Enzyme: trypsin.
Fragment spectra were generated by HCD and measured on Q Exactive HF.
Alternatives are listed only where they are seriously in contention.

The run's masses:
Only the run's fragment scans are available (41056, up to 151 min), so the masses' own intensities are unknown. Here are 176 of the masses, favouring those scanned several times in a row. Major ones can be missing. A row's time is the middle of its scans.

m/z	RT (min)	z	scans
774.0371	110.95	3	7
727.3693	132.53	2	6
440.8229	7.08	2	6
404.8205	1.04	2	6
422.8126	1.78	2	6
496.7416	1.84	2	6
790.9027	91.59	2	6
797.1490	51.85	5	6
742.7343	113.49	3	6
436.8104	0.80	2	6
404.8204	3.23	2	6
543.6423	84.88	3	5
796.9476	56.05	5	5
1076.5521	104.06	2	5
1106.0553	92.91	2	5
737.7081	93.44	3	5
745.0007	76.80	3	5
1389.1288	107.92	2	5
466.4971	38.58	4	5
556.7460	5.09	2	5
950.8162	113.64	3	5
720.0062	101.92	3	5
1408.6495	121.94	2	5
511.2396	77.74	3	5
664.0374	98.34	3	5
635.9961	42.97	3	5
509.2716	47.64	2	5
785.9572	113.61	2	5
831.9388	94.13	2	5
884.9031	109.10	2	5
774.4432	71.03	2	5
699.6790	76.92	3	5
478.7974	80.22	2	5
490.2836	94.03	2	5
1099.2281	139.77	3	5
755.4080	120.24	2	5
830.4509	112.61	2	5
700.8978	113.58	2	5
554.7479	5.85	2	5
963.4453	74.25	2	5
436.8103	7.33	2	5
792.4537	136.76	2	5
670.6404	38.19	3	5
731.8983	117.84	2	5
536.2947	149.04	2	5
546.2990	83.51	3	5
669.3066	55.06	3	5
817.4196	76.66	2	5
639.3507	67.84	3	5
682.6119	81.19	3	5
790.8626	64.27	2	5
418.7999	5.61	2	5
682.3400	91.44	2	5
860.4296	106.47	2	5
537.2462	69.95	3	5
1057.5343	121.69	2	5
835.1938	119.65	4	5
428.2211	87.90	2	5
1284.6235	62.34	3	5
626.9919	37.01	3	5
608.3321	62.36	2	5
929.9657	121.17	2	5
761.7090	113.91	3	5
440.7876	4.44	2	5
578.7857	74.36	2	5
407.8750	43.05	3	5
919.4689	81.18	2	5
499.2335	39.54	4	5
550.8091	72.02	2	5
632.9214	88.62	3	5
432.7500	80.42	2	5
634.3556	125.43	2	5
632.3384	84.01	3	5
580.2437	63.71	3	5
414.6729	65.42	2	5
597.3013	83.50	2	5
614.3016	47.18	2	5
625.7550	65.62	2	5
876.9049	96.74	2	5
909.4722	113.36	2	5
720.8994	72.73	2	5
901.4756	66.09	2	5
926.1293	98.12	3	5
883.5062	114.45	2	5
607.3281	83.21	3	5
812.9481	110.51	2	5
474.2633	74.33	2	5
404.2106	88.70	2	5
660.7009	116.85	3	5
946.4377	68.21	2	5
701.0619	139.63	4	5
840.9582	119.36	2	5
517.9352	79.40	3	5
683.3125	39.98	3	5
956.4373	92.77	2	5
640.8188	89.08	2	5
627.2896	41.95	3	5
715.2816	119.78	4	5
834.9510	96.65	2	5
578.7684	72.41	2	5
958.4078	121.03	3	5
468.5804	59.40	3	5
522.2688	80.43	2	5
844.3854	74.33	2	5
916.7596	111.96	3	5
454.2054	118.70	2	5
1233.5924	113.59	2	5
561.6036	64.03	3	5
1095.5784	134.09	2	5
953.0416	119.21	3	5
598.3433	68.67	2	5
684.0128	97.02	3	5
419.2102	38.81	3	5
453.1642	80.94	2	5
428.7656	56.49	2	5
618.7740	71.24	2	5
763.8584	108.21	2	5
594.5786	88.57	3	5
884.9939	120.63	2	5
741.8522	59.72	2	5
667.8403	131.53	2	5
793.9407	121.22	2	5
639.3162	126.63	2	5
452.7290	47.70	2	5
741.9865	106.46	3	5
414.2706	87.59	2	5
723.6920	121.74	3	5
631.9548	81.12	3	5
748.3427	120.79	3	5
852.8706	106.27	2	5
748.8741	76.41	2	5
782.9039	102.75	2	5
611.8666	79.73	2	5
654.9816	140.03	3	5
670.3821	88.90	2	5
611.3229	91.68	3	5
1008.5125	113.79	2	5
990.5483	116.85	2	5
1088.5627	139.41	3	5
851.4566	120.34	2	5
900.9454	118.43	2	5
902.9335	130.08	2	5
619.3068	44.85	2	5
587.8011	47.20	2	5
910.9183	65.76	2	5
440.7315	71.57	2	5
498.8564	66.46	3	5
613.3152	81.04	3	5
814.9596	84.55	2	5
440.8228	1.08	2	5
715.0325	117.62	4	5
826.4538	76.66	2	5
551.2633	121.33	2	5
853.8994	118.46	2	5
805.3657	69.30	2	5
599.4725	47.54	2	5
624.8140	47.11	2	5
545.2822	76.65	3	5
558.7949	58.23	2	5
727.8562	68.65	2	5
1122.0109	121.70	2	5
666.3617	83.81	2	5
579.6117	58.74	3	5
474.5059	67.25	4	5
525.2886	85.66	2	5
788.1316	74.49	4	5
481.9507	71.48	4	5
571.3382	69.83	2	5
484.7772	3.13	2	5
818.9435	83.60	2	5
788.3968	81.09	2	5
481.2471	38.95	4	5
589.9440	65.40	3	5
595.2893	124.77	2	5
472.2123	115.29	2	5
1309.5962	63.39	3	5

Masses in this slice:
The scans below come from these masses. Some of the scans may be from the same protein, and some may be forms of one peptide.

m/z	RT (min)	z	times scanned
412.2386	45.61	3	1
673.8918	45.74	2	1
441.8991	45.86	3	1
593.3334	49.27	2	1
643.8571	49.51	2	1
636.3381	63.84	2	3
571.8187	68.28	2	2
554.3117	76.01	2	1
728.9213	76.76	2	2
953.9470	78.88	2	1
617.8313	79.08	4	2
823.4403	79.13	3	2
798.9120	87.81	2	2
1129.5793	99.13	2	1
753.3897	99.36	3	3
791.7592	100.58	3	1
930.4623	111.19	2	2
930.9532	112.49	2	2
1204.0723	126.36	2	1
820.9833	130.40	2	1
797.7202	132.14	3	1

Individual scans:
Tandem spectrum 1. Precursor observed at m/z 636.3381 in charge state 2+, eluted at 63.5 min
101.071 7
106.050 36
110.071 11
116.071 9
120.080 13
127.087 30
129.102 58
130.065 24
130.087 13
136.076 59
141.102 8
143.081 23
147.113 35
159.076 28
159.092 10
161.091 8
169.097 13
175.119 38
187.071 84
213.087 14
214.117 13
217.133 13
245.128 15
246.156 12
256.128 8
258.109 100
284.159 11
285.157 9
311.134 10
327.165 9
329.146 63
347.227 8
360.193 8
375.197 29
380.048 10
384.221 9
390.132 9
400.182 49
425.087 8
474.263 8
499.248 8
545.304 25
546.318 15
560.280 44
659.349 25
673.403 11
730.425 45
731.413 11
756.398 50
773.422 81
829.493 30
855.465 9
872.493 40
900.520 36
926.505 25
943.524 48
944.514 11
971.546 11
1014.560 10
Leading candidate: DAAAAVGK(carb)AVAER
Match probability: 85%
Also possible: another sequence or form - 15%
What each peak is: 258.109 b3 | 187.071 b2 | 773.422 y7 | 329.146 b4 | 756.398 y7-NH3 | 400.182 b5 | 943.524 y9 | 872.493 y8 | 175.119 y1 | 375.197 y3 | 159.076 a2 | 545.304 y5 | 926.505 y9-NH3 | 143.081 internal-AA | 214.117 internal-AAA | 1014.560 y10 | 311.134 b4-H2O | 855.465 y8-NH3 | 285.157 internal-AAAA | 474.263 y4 | 499.248 b6

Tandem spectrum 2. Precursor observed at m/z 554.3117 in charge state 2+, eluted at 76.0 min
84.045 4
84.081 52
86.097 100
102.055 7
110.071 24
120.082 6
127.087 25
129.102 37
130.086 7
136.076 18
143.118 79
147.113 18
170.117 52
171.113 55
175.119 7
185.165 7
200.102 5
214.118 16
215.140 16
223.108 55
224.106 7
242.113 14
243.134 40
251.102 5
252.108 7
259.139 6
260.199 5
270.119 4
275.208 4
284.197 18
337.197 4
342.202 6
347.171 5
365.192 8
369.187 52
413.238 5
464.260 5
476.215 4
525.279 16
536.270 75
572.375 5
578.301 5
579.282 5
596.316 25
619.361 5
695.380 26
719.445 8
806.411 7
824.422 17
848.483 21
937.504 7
Leading candidate: AVLEVAGVHNV
Match probability: 99%
Also possible: -
What each peak is: 86.097 L/I immonium | 143.118 a2 | 171.113 b2 | 369.187 y3 | 243.134 internal-LE | 695.380 y7 | 596.316 y6 | 110.071 H immonium | 284.197 b3 | 824.422 y8 | 214.118 y2-H2O | 525.279 y5 | 215.140 internal-LE-CO | 365.192 internal-AGVH | 102.055 E immonium | 252.108 internal-HN | 937.504 y9 | 806.411 y8-H2O | 342.202 internal-VLE | 579.282 y6-NH3 | 413.238 b4 | 84.045 E-H2O immonium

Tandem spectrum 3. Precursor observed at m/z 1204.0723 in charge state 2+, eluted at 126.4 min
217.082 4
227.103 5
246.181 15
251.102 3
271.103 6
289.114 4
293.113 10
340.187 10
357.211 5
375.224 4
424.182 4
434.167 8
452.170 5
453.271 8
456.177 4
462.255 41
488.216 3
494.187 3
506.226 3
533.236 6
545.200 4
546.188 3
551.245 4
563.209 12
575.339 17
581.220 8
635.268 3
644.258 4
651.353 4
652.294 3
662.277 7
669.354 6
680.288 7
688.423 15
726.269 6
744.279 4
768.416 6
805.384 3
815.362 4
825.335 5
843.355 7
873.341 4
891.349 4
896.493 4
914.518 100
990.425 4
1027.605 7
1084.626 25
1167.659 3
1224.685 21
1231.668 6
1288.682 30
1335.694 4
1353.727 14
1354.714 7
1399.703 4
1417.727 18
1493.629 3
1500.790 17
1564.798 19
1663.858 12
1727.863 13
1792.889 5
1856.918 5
Leading candidate: no reliable match

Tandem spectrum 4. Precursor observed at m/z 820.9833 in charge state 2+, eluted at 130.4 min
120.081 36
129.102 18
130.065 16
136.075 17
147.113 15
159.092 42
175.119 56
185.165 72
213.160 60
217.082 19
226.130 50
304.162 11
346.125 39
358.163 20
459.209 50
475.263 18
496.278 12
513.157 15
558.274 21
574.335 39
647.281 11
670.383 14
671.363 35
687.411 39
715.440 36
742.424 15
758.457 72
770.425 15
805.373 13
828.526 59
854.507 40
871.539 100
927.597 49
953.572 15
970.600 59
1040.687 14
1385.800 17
Leading candidate: LVTDELVIALVK(carb)ER
Match probability: 90%
Also possible: -
What each peak is: 871.539 y7 | 185.165 a2 | 758.457 y6 | 213.160 b2 | 970.600 y8 | 175.119 y1 | 459.209 internal-TDEL | 854.507 y7-NH3 | 687.411 y5 | 574.335 y4 | 346.125 internal-TDE | 671.363 b6 | 558.274 b5 | 358.163 internal-DEL | 217.082 internal-TD | 475.263 y3 | 953.572 y8-NH3 | 770.425 b7 | 670.383 y5-NH3 | 304.162 y2

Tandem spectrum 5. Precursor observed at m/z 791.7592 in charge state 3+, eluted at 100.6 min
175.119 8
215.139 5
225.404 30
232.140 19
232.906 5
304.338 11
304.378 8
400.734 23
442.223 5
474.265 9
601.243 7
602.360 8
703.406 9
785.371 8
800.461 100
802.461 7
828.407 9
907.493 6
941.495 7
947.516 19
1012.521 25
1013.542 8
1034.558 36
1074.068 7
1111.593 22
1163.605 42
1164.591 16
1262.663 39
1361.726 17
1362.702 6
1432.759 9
Leading candidate: (carb)-VKEDLAELAVVESFPTKIEGR
Match probability: 75%
Also possible: VK(carb)EDLAELAVVESFPTKIEGR - 5%; another sequence or form - 20%
What each peak is (top candidate): 800.461 y7 | 1163.605 y10 | 1262.663 y11 | 1034.558 y9 | 1012.521 b9 | 400.734 y7++ | 1111.593 b10 | 232.140 y2 | 947.516 y8 | 1361.726 y12 | 1432.759 y13 | 474.265 y4 | 703.406 y6 | 828.407 b7 | 175.119 y1 | 602.360 y5 | 941.495 b8

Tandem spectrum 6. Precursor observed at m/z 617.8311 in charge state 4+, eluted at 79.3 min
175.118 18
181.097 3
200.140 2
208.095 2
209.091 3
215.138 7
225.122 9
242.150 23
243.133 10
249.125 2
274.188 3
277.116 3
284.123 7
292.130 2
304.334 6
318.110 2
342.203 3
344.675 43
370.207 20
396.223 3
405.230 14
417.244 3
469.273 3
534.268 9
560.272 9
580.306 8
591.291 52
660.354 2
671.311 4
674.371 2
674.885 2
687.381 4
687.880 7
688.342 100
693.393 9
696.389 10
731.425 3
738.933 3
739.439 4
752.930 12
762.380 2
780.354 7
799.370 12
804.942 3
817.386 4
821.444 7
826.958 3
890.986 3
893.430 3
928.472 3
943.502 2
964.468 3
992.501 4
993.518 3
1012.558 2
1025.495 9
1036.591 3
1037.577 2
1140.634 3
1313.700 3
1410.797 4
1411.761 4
Leading candidate: LQQVGDK(carb)PRPKTLFEPGEMVR
Match probability: 40%
Also possible: LQQVGDKPRPK(carb)TLFEPGEMVR - 40%; another sequence or form - 20%
What each peak is (top candidate): 688.342 y6 | 591.291 y5 | 344.675 y6++ | 242.150 b2 | 370.207 b3 | 175.118 y1 | 405.230 y3 | 799.370 y7-H2O | 752.930 b13++ | 696.389 b12++ | 225.122 b2-NH3 | 534.268 y4 | 284.123 internal-EPG | 687.880 b12-NH3++ | 215.138 internal-TL | 687.381 b12-H2O++ | 817.386 y7 | 671.311 y6-NH3 | 469.273 b4 | 277.116 internal-FE | 890.986 b15++ | 274.188 y2 | 318.110 internal-GEM | 249.125 internal-FE-CO

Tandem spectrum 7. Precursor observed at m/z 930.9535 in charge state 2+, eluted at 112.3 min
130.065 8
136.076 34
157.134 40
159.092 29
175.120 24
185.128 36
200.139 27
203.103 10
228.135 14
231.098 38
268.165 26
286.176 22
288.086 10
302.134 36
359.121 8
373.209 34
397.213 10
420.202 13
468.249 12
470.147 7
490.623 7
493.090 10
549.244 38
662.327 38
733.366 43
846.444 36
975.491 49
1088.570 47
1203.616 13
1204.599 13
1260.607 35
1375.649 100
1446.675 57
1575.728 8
Leading candidate: ALTEAN(deam)GDIELAIENMR
Match probability: 99%
Also possible: -
What each peak is: 1375.649 y12 | 1446.675 y13 | 975.491 y8 | 1088.570 y9 | 733.366 y6 | 157.134 a2 | 549.244 y4 | 231.098 internal-TE | 662.327 y5 | 846.444 y7 | 185.128 b2 | 302.134 internal-TEA | 268.165 b3-H2O | 175.120 y1 | 286.176 b3 | 420.202 y3 | 468.249 b5-H2O | 203.103 internal-TE-CO | 397.213 b4-H2O | 1575.728 y14 | 359.121 internal-AN(deam)GD

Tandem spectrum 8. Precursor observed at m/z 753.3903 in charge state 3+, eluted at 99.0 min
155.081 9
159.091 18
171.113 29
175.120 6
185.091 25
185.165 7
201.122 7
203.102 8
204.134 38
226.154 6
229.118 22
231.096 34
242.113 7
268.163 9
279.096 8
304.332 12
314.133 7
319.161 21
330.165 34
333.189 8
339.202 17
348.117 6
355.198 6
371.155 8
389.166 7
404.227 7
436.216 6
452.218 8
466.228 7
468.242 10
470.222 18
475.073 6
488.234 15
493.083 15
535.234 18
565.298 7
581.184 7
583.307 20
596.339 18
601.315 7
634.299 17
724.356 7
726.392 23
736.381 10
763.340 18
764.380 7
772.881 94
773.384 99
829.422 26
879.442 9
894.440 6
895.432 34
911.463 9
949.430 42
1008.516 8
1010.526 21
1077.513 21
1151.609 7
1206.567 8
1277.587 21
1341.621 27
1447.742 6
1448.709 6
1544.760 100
Leading candidate: not identified

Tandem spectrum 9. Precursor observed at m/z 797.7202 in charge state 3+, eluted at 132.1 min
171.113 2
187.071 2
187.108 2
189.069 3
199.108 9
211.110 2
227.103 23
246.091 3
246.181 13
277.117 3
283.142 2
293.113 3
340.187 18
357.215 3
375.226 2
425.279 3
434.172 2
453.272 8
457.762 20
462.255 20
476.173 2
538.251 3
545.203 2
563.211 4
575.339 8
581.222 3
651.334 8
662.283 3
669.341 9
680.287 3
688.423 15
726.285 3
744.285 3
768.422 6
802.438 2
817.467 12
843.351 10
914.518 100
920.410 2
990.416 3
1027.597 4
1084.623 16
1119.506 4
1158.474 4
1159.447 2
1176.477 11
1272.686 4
Leading candidate: no reliable match

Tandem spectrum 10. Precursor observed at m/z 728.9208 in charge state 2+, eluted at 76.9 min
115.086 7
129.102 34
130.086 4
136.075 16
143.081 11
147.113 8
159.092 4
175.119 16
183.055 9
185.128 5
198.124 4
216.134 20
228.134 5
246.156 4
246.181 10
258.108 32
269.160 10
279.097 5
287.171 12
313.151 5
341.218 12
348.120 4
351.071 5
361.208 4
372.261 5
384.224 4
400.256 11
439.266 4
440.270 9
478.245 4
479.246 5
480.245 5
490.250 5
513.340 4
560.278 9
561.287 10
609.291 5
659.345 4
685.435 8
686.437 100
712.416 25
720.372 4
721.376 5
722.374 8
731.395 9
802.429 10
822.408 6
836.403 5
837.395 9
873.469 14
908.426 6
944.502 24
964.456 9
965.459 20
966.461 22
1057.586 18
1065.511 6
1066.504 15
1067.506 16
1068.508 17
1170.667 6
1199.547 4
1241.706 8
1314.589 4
Leading candidate: SKAILAAAGIAEN(deam)VK
Match probability: 98%
Also possible: -
What each peak is: 129.102 y1-H2O | 944.502 y10 | 216.134 b2 | 1057.586 y11 | 873.469 y9 | 287.171 b3 | 400.256 b4 | 269.160 b3-H2O | 802.429 y8 | 561.287 y5 | 246.181 y2 | 731.395 y7 | 440.270 b10-NH3++ | 1241.706 y13 | 147.113 y1 | 1170.667 y12 | 372.261 a4 | 490.250 y4 | 130.086 y1-NH3 | 198.124 b2-H2O | 513.340 b5 | 361.208 y3

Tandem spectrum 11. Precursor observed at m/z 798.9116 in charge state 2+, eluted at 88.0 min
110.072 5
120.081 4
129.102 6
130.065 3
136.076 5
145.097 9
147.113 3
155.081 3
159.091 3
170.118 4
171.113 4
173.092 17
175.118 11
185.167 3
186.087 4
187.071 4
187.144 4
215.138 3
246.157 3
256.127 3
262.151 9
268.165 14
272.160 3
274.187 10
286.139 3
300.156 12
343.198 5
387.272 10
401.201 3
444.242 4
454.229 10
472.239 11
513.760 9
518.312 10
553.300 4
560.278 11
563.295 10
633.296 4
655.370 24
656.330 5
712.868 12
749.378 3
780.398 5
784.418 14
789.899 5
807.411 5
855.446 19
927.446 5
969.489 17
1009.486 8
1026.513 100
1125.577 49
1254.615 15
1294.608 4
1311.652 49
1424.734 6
Leading candidate: ATLGEVGNAEHMLRV
Match probability: 99%
Also possible: -
What each peak is: 1026.513 y9 | 1311.652 y12 | 1125.577 y10 | 655.370 y5 | 855.446 y7 | 173.092 b2 | 969.489 y8 | 1254.615 y11 | 784.418 y6 | 268.165 b3-H2O | 712.868 y13++ | 300.156 internal-LGE | 472.239 b5 | 387.272 y3 | 563.295 y10++ | 454.229 b5-H2O | 518.312 y4 | 274.187 y2 | 513.760 y9++ | 145.097 a2 | 1009.486 y9-NH3 | 1424.734 y13 | 656.330 y12++ | 110.072 H immonium | 789.899 prec-H2O++ | 343.198 b4 | 187.071 internal-GE | 187.144 internal-TL-CO | 553.300 b6-H2O | 171.113 internal-LG | 186.087 internal-NA | 444.242 a5 | 1294.608 y12-NH3 | 215.138 internal-TL | 286.139 internal-GEV | 401.201 internal-TLGE | 272.160 internal-TLG | 155.081 b2-H2O

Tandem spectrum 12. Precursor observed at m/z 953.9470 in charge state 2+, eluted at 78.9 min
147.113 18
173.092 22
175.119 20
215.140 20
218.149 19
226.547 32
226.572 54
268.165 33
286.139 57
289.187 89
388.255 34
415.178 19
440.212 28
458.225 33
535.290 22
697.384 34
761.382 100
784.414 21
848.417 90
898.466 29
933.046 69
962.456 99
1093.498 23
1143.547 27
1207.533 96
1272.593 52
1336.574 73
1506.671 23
Leading candidate: ATIDGLENMNSPEM(ox)VAAK
Match probability: 99%
Also possible: -
What each peak is: 761.382 y7 | 962.456 y9 | 1207.533 y11 | 848.417 y8 | 289.187 y3 | 1336.574 y12 | 286.139 internal-IDG | 1272.593 y12-CH4SO | 388.255 y4 | 697.384 y7-CH4SO | 268.165 b3-H2O | 458.225 b5 | 898.466 y9-CH4SO | 440.212 b5-H2O | 1143.547 y11-CH4SO | 1506.671 y14 | 1093.498 y10 | 535.290 y5 | 173.092 b2 | 784.414 y8-CH4SO | 215.140 internal-TI | 218.149 y2 | 415.178 internal-DGLE | 147.113 y1

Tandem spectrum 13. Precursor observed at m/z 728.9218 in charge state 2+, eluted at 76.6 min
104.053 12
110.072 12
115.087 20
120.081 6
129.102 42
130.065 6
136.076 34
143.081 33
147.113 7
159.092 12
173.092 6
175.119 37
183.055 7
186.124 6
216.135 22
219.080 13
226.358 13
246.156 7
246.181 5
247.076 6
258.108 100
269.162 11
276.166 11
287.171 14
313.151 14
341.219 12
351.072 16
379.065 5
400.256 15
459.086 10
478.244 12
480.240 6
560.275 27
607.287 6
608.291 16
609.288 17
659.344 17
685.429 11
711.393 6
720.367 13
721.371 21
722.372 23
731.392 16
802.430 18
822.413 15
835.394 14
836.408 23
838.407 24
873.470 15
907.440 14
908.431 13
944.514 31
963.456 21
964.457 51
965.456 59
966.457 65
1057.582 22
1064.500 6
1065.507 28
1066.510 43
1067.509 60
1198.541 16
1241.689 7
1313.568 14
The same precursor as scan 10 and at about the same time. Shared peaks include that scan's b4, y1, y2, y7, y8, y9, y10 and y11.
Leading candidate: SKAILAAAGIAEN(deam)VK
Match probability: 60%
Also possible: another sequence or form - 40%
What each peak is: 129.102 y1-H2O | 944.514 y10 | 216.135 b2 | 1057.582 y11 | 802.430 y8 | 731.392 y7 | 873.470 y9 | 400.256 b4 | 287.171 b3 | 269.162 b3-H2O | 147.113 y1 | 246.181 y2

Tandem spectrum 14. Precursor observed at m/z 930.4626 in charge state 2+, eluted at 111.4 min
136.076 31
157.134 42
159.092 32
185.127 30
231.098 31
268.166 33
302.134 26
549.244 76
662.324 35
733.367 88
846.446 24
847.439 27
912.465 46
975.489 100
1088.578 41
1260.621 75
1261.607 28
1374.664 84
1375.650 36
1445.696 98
Compared with scan 7, this peptide measures about 0.98 Da lighter. The peaks in common include that scan's b2, y4, y5, y6, y7, y8 and y9. Moved by the same mass: scan 7's y12 to 1374.664, y13 to 1445.696.
Leading candidate: ALTEANGDIELAIENMR
Match probability: 99%
Also possible: -
What each peak is: 975.489 y8 | 1445.696 y13 | 733.367 y6 | 1374.664 y12 | 549.244 y4 | 1260.621 y11 | 157.134 a2 | 1088.578 y9 | 662.324 y5 | 268.166 b3-H2O | 231.098 internal-TE | 185.127 b2 | 302.134 internal-TEA | 846.446 y7

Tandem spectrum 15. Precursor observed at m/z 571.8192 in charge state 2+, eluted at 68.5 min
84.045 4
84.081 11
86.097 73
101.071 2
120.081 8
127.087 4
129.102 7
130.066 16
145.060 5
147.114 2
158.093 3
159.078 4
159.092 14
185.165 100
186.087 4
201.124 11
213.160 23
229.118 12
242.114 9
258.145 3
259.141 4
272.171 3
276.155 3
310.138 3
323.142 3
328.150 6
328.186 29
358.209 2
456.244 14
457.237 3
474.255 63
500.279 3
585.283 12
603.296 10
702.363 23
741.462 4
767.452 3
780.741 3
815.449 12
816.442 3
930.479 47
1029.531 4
Leading candidate: LVDIVEPTEK
Match probability: 99%
Also possible: -
What each peak is: 185.165 a2 | 86.097 L/I immonium | 474.255 y4 | 930.479 y8 | 328.186 b3 | 213.160 b2 | 702.363 y6 | 456.244 y4-H2O | 585.283 y5-H2O | 229.118 internal-DI | 815.449 y7 | 201.124 internal-DI-CO | 84.081 K-NH3 immonium | 603.296 y5 | 129.102 y1-H2O | 328.150 internal-EPT | 84.045 E-H2O immonium | 1029.531 y9 | 276.155 y2 | 258.145 y2-H2O | 310.138 internal-EPT-H2O | 147.114 y1

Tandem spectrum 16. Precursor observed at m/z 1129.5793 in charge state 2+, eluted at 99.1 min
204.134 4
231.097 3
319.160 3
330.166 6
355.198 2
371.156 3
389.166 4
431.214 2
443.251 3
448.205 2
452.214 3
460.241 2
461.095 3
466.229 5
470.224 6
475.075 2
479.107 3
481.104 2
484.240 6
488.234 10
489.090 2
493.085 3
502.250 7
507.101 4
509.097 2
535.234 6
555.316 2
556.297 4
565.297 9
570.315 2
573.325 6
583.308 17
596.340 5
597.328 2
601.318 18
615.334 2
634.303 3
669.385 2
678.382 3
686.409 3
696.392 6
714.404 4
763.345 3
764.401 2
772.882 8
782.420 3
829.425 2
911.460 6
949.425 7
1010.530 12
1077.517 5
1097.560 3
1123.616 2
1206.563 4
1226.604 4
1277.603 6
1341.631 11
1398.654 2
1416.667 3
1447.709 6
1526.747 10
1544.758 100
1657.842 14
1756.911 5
Leading candidate: no peptide assigned

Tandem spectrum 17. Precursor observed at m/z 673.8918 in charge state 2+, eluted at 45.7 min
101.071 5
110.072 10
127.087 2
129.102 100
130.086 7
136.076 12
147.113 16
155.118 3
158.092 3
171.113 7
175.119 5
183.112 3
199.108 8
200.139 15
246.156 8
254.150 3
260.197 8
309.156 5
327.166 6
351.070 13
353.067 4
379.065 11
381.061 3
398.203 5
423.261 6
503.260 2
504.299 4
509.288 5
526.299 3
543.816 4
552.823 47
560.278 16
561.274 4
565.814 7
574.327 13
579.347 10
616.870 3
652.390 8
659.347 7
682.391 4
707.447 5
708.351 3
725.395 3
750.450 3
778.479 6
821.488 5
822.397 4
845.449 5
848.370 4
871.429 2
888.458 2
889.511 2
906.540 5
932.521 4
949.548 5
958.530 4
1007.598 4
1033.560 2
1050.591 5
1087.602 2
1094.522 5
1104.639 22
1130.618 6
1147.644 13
Leading candidate: AKPTQAK(carb)GVYIK
Match probability: 80%
Also possible: another sequence or form - 20%
What each peak is: 129.102 y1-H2O | 147.113 y1 | 200.139 b2 | 1147.644 y10 | 574.327 y10++ | 136.076 Y immonium | 579.347 y5 | 260.197 y2 | 130.086 y1-NH3 | 565.814 y10-NH3++ | 423.261 y3 | 1130.618 y10-NH3 | 327.166 internal-PTQ | 821.488 y7 | 309.156 internal-PTQ-H2O | 949.548 y8 | 398.203 internal-PTQA | 1050.591 y9 | 101.071 Q immonium | 932.521 y8-NH3 | 183.112 b2-NH3 | 526.299 b5 | 750.450 y6 | 1033.560 y9-NH3

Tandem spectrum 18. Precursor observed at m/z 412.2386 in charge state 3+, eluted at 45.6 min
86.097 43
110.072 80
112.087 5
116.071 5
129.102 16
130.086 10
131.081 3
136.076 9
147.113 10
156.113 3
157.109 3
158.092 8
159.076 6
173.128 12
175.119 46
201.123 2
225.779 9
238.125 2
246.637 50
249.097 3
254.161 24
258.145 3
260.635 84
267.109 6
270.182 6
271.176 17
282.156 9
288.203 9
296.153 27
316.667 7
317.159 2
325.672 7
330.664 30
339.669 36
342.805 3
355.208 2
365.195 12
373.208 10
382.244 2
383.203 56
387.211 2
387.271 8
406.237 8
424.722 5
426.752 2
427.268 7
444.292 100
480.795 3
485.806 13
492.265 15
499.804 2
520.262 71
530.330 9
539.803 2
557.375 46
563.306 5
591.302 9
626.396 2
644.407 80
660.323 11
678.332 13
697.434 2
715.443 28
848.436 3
Leading candidate: RPEHASLGVLR
Match probability: 99%
Also possible: -
What each peak is: 444.292 y4 | 260.635 b4++ | 110.072 H immonium | 644.407 y6 | 520.262 b4 | 383.203 b3 | 175.119 y1 | 557.375 y5 | 86.097 L/I immonium | 339.669 b6++ | 330.664 b6-H2O++ | 715.443 y7 | 296.153 b5++ | 254.161 b2 | 271.176 y2-NH3 | 492.265 a4 | 678.332 b6 | 173.128 internal-SL-CO | 365.195 b3-H2O | 660.323 b6-H2O | 591.302 b5 | 288.203 y2 | 406.237 prec-H2O+++ | 387.271 y3 | 158.092 y1-NH3 | 427.268 y4-NH3 | 270.182 internal-LGV | 159.076 internal-AS | 267.109 internal-EH | 424.722 b8++ | 563.306 a5 | 112.087 R-NH3 immonium | 157.109 y1-H2O | 249.097 internal-EH-H2O | 848.436 b8 | 258.145 internal-SLG | 131.081 internal-AS-CO | 626.396 y6-H2O | 697.434 y7-H2O | 355.208 a3 | 426.752 y8++ | 539.803 y10++ | 201.123 internal-SL

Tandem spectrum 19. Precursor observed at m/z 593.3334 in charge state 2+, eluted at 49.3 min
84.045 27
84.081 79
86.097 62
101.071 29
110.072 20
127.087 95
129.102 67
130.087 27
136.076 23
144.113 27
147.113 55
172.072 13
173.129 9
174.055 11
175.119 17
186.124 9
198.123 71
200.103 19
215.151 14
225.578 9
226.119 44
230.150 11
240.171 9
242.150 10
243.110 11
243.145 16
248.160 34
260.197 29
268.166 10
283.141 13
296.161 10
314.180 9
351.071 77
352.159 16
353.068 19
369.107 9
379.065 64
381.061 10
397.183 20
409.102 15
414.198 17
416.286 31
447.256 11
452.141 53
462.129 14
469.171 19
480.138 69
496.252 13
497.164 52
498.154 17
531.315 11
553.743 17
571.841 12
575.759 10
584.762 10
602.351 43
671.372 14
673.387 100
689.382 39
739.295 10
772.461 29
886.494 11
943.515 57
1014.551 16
Leading candidate: K(carb)AGNVAADGVIK
Match probability: 85%
Also possible: another sequence or form - 15%
What each peak is: 673.387 y7 | 84.081 K-NH3 immonium | 129.102 y1-H2O | 86.097 L/I immonium | 943.515 y10 | 147.113 y1 | 226.119 b2-NH3 | 602.351 y6 | 416.286 y4 | 772.461 y8 | 260.197 y2 | 130.087 y1-NH3 | 144.113 a1 | 397.183 b4-NH3 | 414.198 b9++ | 243.145 b2 | 1014.551 y11 | 215.151 a2 | 496.252 b5-NH3 | 283.141 b3-NH3 | 886.494 y9 | 243.110 internal-AGN | 531.315 y5 | 242.150 internal-VAA

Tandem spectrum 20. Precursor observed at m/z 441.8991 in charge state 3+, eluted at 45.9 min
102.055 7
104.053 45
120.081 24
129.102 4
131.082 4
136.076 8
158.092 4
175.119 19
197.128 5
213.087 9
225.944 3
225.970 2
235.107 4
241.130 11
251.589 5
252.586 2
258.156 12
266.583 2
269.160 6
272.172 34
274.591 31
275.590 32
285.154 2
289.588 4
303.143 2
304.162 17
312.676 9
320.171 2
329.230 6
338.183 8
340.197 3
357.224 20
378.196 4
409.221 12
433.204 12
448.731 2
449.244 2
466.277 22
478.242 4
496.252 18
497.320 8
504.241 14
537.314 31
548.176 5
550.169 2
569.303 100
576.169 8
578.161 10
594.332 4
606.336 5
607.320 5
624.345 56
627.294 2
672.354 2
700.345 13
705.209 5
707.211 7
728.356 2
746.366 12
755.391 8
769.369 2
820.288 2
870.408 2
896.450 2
Leading candidate: TRVPDMSAYRK
Match probability: 99%
Also possible: -
What each peak is: 569.303 b5 | 624.345 y5 | 104.053 M immonium | 537.314 y4 | 466.277 y3 | 357.224 b3 | 304.162 y5-NH3++ | 700.345 b6 | 258.156 b2 | 241.130 b2-NH3 | 213.087 internal-PD | 312.676 y5++ | 755.391 y6 | 136.076 Y immonium | 329.230 a3 | 269.160 y4++ | 197.128 internal-VP | 606.336 y5-H2O | 607.320 y5-NH3 | 129.102 y1-H2O | 378.196 y6++ | 235.107 internal-AY | 478.242 internal-SAYR | 340.197 b3-NH3 | 870.408 y7 | 285.154 b5++ | 769.369 b7-H2O | 320.171 internal-YR

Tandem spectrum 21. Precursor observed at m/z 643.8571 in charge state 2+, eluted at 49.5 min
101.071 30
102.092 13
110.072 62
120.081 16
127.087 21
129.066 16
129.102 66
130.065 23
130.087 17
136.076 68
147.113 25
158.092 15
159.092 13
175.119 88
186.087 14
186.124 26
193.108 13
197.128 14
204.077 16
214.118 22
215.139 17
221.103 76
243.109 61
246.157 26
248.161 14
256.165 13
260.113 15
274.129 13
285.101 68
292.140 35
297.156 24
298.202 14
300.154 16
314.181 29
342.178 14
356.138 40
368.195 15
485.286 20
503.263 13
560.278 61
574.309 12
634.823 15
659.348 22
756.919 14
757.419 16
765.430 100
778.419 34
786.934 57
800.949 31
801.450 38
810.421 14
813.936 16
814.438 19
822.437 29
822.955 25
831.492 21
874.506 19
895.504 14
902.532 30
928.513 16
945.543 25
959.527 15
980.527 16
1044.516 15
Leading candidate: AGNVAADGVIK(carb)TK
Match probability: 40%
Also possible: another sequence or form - 60%
What each peak is: 129.102 y1-H2O | 243.109 b3 | 101.071 a2 | 314.181 a4 | 945.543 y9 | 147.113 y1 | 874.506 y8 | 130.087 y1-NH3 | 129.066 b2 | 928.513 y9-NH3 | 248.161 y2 | 342.178 b4

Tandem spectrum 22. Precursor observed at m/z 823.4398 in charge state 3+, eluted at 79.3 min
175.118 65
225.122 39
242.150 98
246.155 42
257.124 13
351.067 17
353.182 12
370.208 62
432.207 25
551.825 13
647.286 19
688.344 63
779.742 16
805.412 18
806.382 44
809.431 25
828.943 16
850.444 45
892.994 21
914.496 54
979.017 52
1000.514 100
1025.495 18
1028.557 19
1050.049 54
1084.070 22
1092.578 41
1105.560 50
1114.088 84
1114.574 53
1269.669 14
Leading candidate: LQQVGDK(carb)PRPKTLFEPGEMVR
Match probability: 25%
Also possible: LQQVGDKPRPK(carb)TLFEPGEMVR - 15%; another sequence or form - 60%
What each peak is (top candidate): 1000.514 y17++ | 242.150 b2 | 1114.088 y19++ | 175.118 y1 | 688.344 y6 | 370.208 b3 | 914.496 y15++ | 1050.049 y18++ | 1105.560 y19-NH3++ | 225.122 b2-NH3 | 828.943 y14++ | 257.124 internal-QQ | 353.182 b3-NH3

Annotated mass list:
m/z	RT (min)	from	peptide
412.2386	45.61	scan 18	RPEHASLGVLR
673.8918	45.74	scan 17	AKPTQAK(carb)GVYIK (uncertain)
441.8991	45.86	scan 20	TRVPDMSAYRK
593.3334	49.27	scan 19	K(carb)AGNVAADGVIK
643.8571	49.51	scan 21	AGNVAADGVIK(carb)TK (only a guess)
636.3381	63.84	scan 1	DAAAAVGK(carb)AVAER
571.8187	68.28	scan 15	LVDIVEPTEK
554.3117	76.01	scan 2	AVLEVAGVHNV
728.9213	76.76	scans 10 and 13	SKAILAAAGIAEN(deam)VK
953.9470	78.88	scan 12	ATIDGLENMNSPEM(ox)VAAK
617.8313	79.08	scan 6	LQQVGDK(carb)PRPKTLFEPGEMVR (only a guess)
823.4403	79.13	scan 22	LQQVGDK(carb)PRPKTLFEPGEMVR (only a guess)
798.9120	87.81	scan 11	ATLGEVGNAEHMLRV
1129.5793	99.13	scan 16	unlabelled
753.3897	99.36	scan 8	unlabelled
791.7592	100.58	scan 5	(carb)-VKEDLAELAVVESFPTKIEGR (site uncertain)
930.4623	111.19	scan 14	ALTEANGDIELAIENMR
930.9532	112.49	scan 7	ALTEAN(deam)GDIELAIENMR
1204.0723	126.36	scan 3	unlabelled
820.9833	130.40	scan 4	LVTDELVIALVK(carb)ER
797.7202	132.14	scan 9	unlabelled